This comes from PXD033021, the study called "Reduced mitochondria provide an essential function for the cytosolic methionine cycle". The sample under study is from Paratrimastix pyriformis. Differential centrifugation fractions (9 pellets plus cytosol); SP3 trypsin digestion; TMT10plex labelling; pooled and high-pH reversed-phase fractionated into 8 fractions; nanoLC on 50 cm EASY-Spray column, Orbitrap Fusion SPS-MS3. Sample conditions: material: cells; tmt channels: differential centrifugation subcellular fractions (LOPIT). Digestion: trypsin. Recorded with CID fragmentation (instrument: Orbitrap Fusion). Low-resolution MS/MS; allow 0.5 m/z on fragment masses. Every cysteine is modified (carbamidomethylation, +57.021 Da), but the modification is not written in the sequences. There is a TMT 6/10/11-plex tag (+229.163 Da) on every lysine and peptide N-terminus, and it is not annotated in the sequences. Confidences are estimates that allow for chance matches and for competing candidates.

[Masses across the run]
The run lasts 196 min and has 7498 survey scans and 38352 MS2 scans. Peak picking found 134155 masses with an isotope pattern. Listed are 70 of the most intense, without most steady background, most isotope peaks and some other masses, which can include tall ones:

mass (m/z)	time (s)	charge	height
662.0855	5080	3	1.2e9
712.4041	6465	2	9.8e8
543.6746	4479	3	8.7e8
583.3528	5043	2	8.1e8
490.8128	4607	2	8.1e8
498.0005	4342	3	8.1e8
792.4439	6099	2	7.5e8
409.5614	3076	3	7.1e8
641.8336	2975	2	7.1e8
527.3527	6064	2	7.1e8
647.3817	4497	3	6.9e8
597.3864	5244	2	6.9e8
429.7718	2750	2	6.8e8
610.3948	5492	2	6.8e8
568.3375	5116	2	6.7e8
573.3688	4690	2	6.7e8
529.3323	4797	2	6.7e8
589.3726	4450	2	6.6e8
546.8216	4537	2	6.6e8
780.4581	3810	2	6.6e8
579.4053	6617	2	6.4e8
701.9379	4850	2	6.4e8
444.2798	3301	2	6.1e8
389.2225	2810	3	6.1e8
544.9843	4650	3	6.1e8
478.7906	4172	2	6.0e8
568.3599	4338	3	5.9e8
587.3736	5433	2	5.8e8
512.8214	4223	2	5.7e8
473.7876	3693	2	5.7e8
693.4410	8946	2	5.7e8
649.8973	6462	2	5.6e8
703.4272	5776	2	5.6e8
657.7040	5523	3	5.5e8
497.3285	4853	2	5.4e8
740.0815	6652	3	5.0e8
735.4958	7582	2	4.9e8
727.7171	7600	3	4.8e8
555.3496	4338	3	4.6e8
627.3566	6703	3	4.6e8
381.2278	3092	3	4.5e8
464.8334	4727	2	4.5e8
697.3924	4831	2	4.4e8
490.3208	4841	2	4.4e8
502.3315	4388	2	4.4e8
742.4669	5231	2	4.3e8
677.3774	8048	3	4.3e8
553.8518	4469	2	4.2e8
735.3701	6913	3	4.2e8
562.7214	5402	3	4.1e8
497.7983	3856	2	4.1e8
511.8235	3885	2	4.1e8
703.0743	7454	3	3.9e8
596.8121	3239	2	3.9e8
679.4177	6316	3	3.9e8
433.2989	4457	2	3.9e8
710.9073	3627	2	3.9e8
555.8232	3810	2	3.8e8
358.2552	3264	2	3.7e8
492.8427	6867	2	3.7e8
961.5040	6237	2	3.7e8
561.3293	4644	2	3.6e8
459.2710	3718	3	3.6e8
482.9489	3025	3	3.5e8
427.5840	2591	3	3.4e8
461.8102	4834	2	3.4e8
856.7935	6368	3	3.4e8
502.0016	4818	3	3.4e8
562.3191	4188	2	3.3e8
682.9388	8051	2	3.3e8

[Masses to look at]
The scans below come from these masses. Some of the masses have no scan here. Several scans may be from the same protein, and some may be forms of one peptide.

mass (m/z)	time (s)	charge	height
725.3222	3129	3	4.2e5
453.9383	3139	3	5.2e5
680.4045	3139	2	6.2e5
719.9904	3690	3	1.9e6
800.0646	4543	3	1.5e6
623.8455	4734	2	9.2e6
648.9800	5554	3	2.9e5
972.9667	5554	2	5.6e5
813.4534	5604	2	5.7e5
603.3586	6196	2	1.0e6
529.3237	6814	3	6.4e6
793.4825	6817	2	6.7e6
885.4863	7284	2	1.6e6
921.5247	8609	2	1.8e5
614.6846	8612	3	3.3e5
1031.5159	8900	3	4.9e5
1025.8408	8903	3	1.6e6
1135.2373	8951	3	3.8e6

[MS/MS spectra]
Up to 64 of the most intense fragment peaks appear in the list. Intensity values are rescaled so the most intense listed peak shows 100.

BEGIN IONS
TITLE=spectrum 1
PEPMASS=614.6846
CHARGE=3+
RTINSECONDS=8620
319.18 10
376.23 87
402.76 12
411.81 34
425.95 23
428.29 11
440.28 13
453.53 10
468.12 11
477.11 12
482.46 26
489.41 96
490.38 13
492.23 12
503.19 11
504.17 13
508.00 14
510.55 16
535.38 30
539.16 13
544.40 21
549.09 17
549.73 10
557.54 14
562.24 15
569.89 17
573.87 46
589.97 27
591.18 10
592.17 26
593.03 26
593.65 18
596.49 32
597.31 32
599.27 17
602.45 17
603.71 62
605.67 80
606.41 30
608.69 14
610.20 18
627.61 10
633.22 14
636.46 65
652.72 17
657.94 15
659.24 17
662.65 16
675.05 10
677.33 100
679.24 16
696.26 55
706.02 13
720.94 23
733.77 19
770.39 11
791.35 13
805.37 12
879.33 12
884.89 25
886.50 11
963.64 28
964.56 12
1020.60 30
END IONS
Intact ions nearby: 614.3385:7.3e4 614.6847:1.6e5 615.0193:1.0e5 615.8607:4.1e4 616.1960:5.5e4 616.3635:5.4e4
Ions assigned: 677.33 [b10^2], 489.41 [y2], 376.23 [y1], 636.46 [y3], 603.71 [b9^2], 573.87 [y8^2], 411.81 [y4^2], 1020.60 [b8], 963.64 [b7], 482.46 [b7^2], 425.95 [b6^2], 490.38 [y2 13C], 964.56 [b7 13C]
Match: VGYFPGLGWM[Oxidation]LK
Confidence: 99%

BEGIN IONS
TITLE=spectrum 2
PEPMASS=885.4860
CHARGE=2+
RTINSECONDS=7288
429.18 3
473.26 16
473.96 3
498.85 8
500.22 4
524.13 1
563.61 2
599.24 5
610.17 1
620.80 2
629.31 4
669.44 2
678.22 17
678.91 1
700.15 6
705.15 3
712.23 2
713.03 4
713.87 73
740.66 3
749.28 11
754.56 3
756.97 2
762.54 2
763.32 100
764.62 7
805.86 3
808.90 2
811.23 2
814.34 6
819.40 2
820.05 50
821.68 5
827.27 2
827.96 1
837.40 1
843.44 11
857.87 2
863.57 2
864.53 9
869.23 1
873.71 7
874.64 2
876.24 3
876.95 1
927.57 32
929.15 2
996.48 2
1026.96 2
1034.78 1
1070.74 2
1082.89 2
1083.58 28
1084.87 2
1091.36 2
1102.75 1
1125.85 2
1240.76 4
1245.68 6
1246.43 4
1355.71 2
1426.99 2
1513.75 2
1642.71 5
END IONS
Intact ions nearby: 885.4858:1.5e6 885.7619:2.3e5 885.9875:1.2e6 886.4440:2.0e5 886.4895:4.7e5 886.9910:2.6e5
Ions assigned: 763.32 [b12^2], 713.87 [b11^2], 820.05 [b13^2], 927.57 [b6], 678.22 [b10^2], 843.44 [y8], 814.34 [b5], 629.31 [b3], 1125.85 [b8], 996.48 [a7], 1355.71 [b10]
Match: HYVANLPTDDAVLL
Confidence: 99%

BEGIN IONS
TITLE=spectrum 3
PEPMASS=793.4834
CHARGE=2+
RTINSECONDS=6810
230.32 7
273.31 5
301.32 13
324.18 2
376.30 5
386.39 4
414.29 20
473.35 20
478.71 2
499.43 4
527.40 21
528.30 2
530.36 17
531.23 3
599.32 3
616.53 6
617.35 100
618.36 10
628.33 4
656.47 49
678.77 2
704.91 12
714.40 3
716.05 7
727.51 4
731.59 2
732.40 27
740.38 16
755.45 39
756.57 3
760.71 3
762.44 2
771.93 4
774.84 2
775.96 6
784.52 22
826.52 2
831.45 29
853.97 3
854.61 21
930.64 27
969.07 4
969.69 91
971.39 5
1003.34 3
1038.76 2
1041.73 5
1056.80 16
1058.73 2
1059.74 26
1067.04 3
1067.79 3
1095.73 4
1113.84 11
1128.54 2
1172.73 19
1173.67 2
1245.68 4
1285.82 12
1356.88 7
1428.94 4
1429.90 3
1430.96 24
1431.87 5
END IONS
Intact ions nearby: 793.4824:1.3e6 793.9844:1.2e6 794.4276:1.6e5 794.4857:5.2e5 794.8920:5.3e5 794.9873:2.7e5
Ions assigned: 617.35 [y4], 969.69 [b7], 656.47 [b4], 755.45 [b5], 831.45 [y6], 732.40 [y5], 930.64 [y7], 1059.74 [y8], 784.52 [prec-18^2], 854.61 [b6], 527.40 [b3], 414.29 [b2], 473.35 [y2], 1172.73 [y9], 530.36 [y3], 1056.80 [b8], 301.32 [b1], 1285.82 [y10], 1113.84 [b9], 618.36 [y4 13C], 1041.73 [y8-18], 376.30 [y1], 273.31 [a1], 727.51 [a5], 386.39 [a2], 499.43 [a3], 1095.73 [b9-18], 628.33 [a4], 756.57 [b5 13C], 599.32 [y4-18], 714.40 [y5-18], 531.23 [y3 13C], 1173.67 [y9 13C], 826.52 [a6], 1038.76 [b8-18], 528.30 [b3 13C]
Match: ALLEVVDSGPK
Confidence: 99%

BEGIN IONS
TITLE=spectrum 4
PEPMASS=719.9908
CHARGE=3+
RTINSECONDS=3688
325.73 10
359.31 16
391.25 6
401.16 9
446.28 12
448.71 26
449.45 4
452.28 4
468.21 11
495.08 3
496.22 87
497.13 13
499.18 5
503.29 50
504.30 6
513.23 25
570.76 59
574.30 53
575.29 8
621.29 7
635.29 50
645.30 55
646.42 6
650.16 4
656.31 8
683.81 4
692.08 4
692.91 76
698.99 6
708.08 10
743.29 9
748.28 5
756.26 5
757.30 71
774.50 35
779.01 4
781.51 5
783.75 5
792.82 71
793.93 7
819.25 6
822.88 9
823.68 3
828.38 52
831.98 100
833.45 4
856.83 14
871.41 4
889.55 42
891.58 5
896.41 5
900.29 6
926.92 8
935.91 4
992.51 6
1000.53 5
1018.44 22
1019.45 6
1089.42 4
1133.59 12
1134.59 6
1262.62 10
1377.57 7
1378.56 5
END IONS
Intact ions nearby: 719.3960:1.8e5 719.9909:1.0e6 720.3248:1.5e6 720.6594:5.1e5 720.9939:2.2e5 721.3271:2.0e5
Ions assigned: 831.98 [y16^2], 496.22 [b2], 692.91 [b10^2], 792.82 [b12^2], 757.30 [b11^2], 570.76 [b8^2], 645.30 [y7], 574.30 [y6], 828.38 [b13^2], 503.29 [y5], 635.29 [b9^2], 889.55 [y9], 774.50 [y8], 448.71 [b6^2], 513.23 [b7^2], 1018.44 [y10], 359.31 [y3 or b1], 856.83 [b14^2], 497.13 [b2 13C], 1133.59 [y11], 446.28 [y4], 468.21 [a2], 325.73 [b4^2], 1262.62 [y12], 822.88 [y16-18^2], 926.92 [b16-18^2], 1377.57 [y13], 1134.59 [y11 13C], 391.25 [b5^2], 504.30 [y5 13C], 992.51 [b17^2], 1019.45 [y10 13C], 646.42 [y7 13C], 1000.53 [y10-18], 781.51 [b5], 1378.56 [y13 13C], 896.41 [b6], 871.41 [y9-18], 935.91 [b16^2]
Match: EHPGMDEDEDEAAGSALR
Confidence: 99%

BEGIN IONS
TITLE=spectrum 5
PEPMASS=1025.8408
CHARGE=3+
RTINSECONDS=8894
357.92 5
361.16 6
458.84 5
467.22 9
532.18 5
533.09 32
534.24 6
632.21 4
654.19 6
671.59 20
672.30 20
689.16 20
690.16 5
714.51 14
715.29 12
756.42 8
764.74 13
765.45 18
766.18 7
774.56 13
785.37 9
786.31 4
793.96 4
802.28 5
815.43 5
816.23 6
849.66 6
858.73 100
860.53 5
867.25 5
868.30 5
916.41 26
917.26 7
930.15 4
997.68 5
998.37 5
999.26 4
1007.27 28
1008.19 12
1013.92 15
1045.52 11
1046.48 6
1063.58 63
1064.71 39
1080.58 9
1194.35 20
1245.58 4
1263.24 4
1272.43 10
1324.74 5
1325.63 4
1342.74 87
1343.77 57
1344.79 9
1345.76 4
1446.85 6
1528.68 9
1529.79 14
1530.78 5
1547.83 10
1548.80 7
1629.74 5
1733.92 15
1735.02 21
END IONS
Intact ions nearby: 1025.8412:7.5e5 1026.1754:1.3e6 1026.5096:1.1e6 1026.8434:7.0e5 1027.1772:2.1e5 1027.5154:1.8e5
Ions assigned: 858.73 [b16-18^2], 1342.74 [y13], 1063.58 [b9], 1343.77 [y13 13C], 1064.71 [b9 13C], 533.09 [y5], 1007.27 [y20^2 or b19-18^2], 916.41 [b8 or b17^2], 1194.35 [b22^2], 672.30 [y7-17], 1733.92 [b16], 1529.79 [b15-18], 714.51 [b6], 774.56 [b15^2], 764.74 [y14^2], 1045.52 [y10], 1272.43 [b24^2 or y26-18^2], 1547.83 [b15], 1528.68 [y14], 785.37 [y8-17 or b7], 1080.58 [y21^2], 1548.80 [b15 13C], 361.16 [y3], 1446.85 [b14], 1046.48 [y10 13C], 534.24 [y5 13C], 1530.78 [b15-18 13C], 1324.74 [y13-18], 1629.74 [y15], 815.43 [y15^2], 1263.24 [b24-18^2], 632.21 [y6], 930.15 [y18^2]
Match: STPAGAAMFPGGTATWPSLDQLGVGDGER
Confidence: 99%

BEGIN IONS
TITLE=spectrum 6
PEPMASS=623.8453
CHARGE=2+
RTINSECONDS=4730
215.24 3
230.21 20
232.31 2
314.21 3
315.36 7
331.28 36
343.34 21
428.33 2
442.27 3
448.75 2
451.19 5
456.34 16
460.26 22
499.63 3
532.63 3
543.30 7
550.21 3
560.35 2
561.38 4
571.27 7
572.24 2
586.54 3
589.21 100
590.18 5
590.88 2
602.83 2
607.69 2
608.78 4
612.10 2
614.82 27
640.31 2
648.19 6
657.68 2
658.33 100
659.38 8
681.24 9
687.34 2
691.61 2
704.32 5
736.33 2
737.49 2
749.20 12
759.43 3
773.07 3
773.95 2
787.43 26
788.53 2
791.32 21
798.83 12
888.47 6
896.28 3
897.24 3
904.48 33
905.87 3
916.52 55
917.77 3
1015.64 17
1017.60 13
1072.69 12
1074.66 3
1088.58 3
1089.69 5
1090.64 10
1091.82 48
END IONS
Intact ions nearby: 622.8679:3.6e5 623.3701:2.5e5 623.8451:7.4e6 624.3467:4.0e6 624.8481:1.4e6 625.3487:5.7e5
Ions assigned: 658.33 [b4], 589.21 [y5], 916.52 [b6], 331.28 [y3], 904.48 [y8], 614.82 [prec-18^2], 787.43 [b5], 460.26 [y4], 791.32 [y7], 343.34 [b1], 1015.64 [b7], 456.34 [b2], 1072.69 [b8], 659.38 [b4 13C], 571.27 [y5-18], 315.36 [a1], 543.30 [b3], 888.47 [a6], 590.18 [y5 13C], 704.32 [y6], 442.27 [y4-18], 314.21 [y3-17], 759.43 [a5], 788.53 [b5 13C], 640.31 [b4-18], 428.33 [a2], 232.31 [y2], 687.34 [y6-17]
Match: LLSDEEVGR
Confidence: 99%

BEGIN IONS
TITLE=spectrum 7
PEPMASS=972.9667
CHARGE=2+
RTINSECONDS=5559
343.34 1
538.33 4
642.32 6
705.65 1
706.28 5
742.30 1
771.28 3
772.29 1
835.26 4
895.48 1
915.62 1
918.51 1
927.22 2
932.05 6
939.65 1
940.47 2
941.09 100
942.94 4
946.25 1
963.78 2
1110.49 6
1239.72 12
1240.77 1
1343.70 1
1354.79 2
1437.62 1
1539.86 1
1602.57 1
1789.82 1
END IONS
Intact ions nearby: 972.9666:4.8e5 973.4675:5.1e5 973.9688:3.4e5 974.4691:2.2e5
Ions assigned: 1239.72 [y10], 1110.49 [y9], 706.28 [b4], 538.33 [y4], 963.78 [prec-18^2], 1240.77 [y10 13C]
Match: LTM[Oxidation]DEPCSVEYISR
Confidence: 90%

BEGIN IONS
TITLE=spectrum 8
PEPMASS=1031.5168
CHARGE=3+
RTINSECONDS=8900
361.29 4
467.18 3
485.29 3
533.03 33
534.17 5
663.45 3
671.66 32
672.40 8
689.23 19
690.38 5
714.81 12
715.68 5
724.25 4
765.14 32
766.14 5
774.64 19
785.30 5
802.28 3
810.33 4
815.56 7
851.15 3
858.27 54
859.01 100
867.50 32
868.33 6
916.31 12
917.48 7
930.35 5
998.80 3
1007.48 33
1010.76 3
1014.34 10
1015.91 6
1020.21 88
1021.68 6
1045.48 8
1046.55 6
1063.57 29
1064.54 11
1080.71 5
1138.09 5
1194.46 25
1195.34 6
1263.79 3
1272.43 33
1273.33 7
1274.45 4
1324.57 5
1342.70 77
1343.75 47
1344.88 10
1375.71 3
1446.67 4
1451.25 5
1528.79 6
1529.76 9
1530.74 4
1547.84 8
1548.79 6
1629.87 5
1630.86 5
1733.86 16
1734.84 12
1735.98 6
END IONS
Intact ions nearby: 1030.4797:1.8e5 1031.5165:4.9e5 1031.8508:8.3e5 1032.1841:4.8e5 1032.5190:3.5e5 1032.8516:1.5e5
Ions assigned: 859.01 [y16^2], 1342.70 [y13], 1343.75 [y13 13C], 533.03 [y5], 1063.57 [b9], 774.64 [b15^2], 689.23 [y7], 916.31 [b8], 714.81 [b14-18^2], 1064.54 [b9 13C], 1529.76 [b15-18], 1547.84 [b15], 917.48 [b8 13C], 1548.79 [b15 13C], 690.38 [y7 13C], 534.17 [y5 13C], 930.35 [y9], 1530.74 [b15-18 13C], 1446.67 [b14], 361.29 [y3], 1375.71 [b13], 802.28 [y8]
Match: STPAGAAMFPGGTATW[Oxidation]PSLDQLGVGDGER picked at isotope +1
Confidence: 70%
Also possible: STPAGAAM[Oxidation]FPGGTATWPSLDQLGVGDGER picked at isotope +1, 15%
The fragments leave the site open.

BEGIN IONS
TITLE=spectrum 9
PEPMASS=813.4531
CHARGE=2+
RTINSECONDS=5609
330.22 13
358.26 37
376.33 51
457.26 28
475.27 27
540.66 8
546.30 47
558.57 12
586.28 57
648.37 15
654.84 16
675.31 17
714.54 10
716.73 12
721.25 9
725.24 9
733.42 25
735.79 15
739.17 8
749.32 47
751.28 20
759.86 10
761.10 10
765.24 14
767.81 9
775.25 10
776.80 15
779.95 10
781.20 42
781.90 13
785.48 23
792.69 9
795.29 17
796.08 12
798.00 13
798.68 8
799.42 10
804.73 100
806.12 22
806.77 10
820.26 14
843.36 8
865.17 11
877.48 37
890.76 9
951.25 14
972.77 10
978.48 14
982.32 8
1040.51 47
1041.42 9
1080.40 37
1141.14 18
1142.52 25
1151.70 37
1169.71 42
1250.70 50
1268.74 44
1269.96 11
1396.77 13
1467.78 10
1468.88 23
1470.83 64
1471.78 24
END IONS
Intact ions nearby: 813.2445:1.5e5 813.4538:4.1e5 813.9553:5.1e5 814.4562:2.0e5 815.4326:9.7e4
Ions assigned: 804.73 [prec-18^2], 586.28 [b3], 376.33 [y1], 1250.70 [b9], 546.30 [y3], 1040.51 [y7], 749.32 [b4], 1268.74 [y9], 1169.71 [y8], 877.48 [y6], 1151.70 [b8], 358.26 [b1], 1080.40 [b7], 457.26 [b2], 475.27 [y2], 675.31 [y4], 820.26 [b5], 951.25 [b6], 330.22 [a1], 721.25 [a4], 1041.42 [y7 13C], 540.66 [b7^2]
Match: QVEYAMEAVK
Confidence: 99%

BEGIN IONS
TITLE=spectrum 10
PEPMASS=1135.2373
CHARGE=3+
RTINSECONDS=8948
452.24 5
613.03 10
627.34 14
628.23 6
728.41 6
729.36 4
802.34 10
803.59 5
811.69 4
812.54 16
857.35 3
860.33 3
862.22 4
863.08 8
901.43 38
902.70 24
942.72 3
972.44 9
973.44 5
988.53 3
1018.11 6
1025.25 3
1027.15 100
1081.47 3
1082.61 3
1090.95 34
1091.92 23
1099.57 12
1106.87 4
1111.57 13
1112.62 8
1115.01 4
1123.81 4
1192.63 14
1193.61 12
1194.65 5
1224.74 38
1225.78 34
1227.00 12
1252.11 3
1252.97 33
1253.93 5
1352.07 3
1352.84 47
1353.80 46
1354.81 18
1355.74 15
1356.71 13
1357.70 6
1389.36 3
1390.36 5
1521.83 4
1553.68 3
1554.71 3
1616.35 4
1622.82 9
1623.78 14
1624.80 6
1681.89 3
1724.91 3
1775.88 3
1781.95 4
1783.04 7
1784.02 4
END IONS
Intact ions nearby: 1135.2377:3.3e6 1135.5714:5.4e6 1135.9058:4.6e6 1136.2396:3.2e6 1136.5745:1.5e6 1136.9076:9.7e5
Ions assigned: 1352.84 [b11], 1353.80 [b11 13C], 1224.74 [b10], 901.43 [b7], 1090.95 [y19^2], 1225.78 [b10 13C], 627.34 [y5], 1192.63 [y10], 1111.57 [b9], 1193.61 [y10 13C], 613.03 [b10^2], 802.34 [b6], 972.44 [y8], 1622.82 [y14], 1112.62 [b9 13C], 728.41 [y6], 628.23 [y5 13C], 973.44 [y8 13C], 1781.95 [b15], 729.36 [y6 13C], 1081.47 [y19-18^2], 1025.25 [b18^2], 857.35 [y7], 1252.11 [y22^2], 942.72 [y16^2], 1389.36 [b24^2]
Match: DGVGEDVPLIQPACTPGLYGYDETPEIIR
Confidence: 99%

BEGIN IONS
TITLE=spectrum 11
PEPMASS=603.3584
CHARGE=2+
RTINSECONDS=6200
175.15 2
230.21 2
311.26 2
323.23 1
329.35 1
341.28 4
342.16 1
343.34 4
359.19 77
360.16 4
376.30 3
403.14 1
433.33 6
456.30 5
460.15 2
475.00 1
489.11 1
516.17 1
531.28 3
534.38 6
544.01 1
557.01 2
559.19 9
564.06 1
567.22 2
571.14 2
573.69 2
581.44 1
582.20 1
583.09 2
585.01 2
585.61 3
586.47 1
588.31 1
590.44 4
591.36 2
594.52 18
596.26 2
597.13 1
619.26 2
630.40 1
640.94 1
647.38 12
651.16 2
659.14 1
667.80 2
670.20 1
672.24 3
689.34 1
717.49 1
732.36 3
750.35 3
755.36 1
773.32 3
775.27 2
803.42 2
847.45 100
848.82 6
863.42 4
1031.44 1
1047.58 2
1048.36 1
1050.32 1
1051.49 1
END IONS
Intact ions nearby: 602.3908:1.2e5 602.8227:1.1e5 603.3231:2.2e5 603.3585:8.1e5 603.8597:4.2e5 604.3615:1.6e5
Ions assigned: 847.45 [b5], 359.19 [y3], 594.52 [prec-18^2], 456.30 [b2], 341.28 [y3-18], 343.34 [b1], 863.42 [y7], 360.16 [y3 13C], 750.35 [y6], 619.26 [b3]
Match: LIYIDPSR
Confidence: 99%

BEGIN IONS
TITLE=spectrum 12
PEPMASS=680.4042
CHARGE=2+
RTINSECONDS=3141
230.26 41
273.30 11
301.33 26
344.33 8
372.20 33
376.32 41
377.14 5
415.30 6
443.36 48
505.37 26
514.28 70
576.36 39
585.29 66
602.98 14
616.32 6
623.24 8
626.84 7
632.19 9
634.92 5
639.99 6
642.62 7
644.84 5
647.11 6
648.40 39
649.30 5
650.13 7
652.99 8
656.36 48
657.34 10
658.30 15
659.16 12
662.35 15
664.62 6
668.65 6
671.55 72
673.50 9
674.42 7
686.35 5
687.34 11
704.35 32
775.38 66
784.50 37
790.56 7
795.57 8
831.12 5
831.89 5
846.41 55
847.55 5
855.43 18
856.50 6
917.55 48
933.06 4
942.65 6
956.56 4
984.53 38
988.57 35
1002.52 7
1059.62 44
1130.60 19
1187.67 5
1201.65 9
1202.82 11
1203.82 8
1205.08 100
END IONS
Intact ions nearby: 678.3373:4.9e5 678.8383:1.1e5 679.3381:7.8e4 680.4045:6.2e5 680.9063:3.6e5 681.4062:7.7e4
Ions assigned: 671.55 [prec-18^2], 514.28 [b4], 585.29 [b5], 775.38 [y5], 846.41 [y6], 917.55 [y7], 656.36 [b6], 443.36 [b3], 1059.62 [y9], 376.32 [y1], 576.36 [y3], 984.53 [b9], 784.50 [b7], 988.57 [y8], 372.20 [b2], 704.35 [y4], 505.37 [y2], 301.33 [b1], 855.43 [b8], 687.34 [y4-17], 273.30 [a1], 657.34 [b6 13C], 344.33 [a2], 415.30 [a3], 856.50 [b8 13C], 686.35 [y4-18], 377.14 [y1 13C], 847.55 [y6 13C], 956.56 [a9]
Match: AAAAAAQAEK
Confidence: 99%

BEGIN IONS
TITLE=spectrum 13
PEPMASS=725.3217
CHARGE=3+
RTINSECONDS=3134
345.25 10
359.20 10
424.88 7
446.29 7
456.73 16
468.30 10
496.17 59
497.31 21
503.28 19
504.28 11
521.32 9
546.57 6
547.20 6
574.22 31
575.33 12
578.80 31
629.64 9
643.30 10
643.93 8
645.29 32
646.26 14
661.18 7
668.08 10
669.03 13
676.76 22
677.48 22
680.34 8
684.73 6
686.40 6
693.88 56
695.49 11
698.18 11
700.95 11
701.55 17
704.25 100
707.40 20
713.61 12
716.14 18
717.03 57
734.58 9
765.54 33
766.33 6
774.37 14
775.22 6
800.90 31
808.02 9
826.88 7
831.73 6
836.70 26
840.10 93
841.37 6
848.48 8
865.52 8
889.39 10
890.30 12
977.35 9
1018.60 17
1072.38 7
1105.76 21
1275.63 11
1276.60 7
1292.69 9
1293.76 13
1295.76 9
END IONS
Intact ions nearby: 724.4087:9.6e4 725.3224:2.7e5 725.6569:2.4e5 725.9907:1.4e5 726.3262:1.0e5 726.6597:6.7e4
Compared with scan 4, the neutral mass is about 15.99 Da heavier. Recurring here: scan 4's b2, y4, y5, y6, y7, y8 and y9. Shifted by that mass, divided by the ion's charge: that scan's b6^2 to 456.73, b7^2 to 521.32, b8^2 to 578.80, b9^2 to 643.30, b10^2 to 700.95.
Ions assigned: 840.10 [y16^2], 496.17 [b2], 765.54 [b11^2], 645.29 [y7], 800.90 [b12^2], 574.22 [y6], 578.80 [b8^2], 836.70 [b13^2], 497.31 [b2 13C], 503.28 [y5], 456.73 [b6^2], 774.37 [y8], 646.26 [y7 13C], 575.33 [y6 13C], 700.95 [b10^2], 643.30 [b9^2], 889.39 [y9], 468.30 [a2], 359.20 [y3 or b1], 521.32 [b7^2], 680.34 [y13-18^2], 446.29 [y4], 775.22 [y8 13C]
Match: EHPGM[Oxidation]DEDEDEAAGSALR
Confidence: 99%

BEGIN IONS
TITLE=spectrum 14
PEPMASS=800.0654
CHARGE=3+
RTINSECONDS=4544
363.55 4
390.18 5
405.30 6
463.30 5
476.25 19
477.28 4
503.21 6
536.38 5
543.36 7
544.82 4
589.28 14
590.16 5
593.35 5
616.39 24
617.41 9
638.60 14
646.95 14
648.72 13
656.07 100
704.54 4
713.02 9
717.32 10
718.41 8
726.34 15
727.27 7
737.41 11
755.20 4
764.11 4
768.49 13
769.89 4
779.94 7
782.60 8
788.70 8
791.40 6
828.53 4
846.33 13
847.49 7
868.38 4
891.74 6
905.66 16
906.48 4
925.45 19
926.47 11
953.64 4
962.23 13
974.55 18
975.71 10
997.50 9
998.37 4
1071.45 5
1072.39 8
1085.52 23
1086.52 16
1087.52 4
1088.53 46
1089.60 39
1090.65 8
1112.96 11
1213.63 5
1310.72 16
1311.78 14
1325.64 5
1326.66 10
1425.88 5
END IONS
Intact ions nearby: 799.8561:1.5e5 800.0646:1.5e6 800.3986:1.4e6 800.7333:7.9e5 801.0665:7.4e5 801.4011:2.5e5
Ions assigned: 656.07 [y12^2], 1088.53 [b7], 1089.60 [b7 13C], 616.39 [b3], 1085.52 [y10], 925.45 [y9], 476.25 [y4], 974.55 [b6], 1310.72 [y12], 905.66 [b14^2], 1086.52 [y10 13C], 726.34 [y6], 646.95 [y12-18^2], 589.28 [y5], 1311.78 [y12 13C], 962.23 [b15^2], 846.33 [b5], 926.47 [y9 13C], 737.41 [b10^2], 1112.96 [b18^2], 717.32 [b4], 975.71 [b6 13C], 713.02 [y13^2], 617.41 [b3 13C], 997.50 [b16^2], 543.36 [y10^2], 847.49 [b5 13C], 727.27 [y6 13C], 503.21 [b2], 390.18 [b1], 590.16 [y5 13C], 463.30 [y9^2], 1071.45 [b7-17], 1213.63 [y11], 477.28 [y4 13C], 868.38 [y8]
Match: CLITEQNPQCGAAHLATER
Confidence: 99%

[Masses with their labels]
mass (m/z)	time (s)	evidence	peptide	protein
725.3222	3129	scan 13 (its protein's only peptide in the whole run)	EHPGM[Oxidation]DEDEDEAAGSALR	GOST seven transmembrane domain-containing protein (A0ABQ8UKM8) (rests on one peptide)
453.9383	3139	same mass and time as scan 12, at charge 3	AAAAAAQAEK	Proteasome subunit alpha type (A0ABQ8UFB7)
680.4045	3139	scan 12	AAAAAAQAEK	Proteasome subunit alpha type (A0ABQ8UFB7)
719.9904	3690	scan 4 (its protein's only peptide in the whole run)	EHPGMDEDEDEAAGSALR	GOST seven transmembrane domain-containing protein (A0ABQ8UKM8) (rests on one peptide)
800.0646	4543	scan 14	CLITEQNPQCGAAHLATER	alpha-1,3-mannosyl-glycoprotein 2-beta-N-acetylglucosaminyltransferase (A0ABQ8UE42)
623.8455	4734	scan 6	LLSDEEVGR	Proteasome subunit alpha type (A0ABQ8UFB7)
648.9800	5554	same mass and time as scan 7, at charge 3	LTM[Oxidation]DEPCSVEYISR	Proteasome subunit alpha type (A0ABQ8UFB7)
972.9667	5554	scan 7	LTM[Oxidation]DEPCSVEYISR	Proteasome subunit alpha type (A0ABQ8UFB7)
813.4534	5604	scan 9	QVEYAMEAVK	Proteasome subunit alpha type (A0ABQ8UFB7)
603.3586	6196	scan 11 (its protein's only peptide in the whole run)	LIYIDPSR	3-phosphoinositide-dependent protein kinase 1 (A0ABQ8UKD9) (rests on one peptide)
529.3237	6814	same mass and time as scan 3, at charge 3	ALLEVVDSGPK	Proteasome subunit alpha type (A0ABQ8UFB7)
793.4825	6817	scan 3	ALLEVVDSGPK	Proteasome subunit alpha type (A0ABQ8UFB7)
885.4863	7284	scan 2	HYVANLPTDDAVLL	Proteasome subunit alpha type (A0ABQ8UFB7)
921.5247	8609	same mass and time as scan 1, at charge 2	VGYFPGLGWM[Oxidation]LK	alpha-1,3-mannosyl-glycoprotein 2-beta-N-acetylglucosaminyltransferase (A0ABQ8UE42)
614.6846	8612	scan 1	VGYFPGLGWM[Oxidation]LK	alpha-1,3-mannosyl-glycoprotein 2-beta-N-acetylglucosaminyltransferase (A0ABQ8UE42)
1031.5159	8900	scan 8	STPAGAAMFPGGTATW[Oxidation]PSLDQLGVGDGER picked at isotope +1 (site uncertain)	alpha-1,3-mannosyl-glycoprotein 2-beta-N-acetylglucosaminyltransferase (A0ABQ8UE42)
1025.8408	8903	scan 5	STPAGAAMFPGGTATWPSLDQLGVGDGER	alpha-1,3-mannosyl-glycoprotein 2-beta-N-acetylglucosaminyltransferase (A0ABQ8UE42)
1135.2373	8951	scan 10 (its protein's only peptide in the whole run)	DGVGEDVPLIQPACTPGLYGYDETPEIIR	Adiponectin receptor 1b (A0ABQ8UX79) (rests on one peptide)

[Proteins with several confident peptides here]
- Scans 1, 5, 8 and 14: 3 peptides of alpha-1,3-mannosyl-glycoprotein 2-beta-N-acetylglucosaminyltransferase (PAPYR_8739, A0ABQ8UE42). These scans cover residues 277-288, 398-426 and 561-579 of its 588 residues.
- Scans 2, 3, 6, 7, 9 and 12: 6 peptides of Proteasome subunit alpha type (PAPYR_8417, A0ABQ8UFB7). These scans cover residues 19-28, 97-110, 176-189, 193-203, 218-226 and 236-245 of its 276 residues.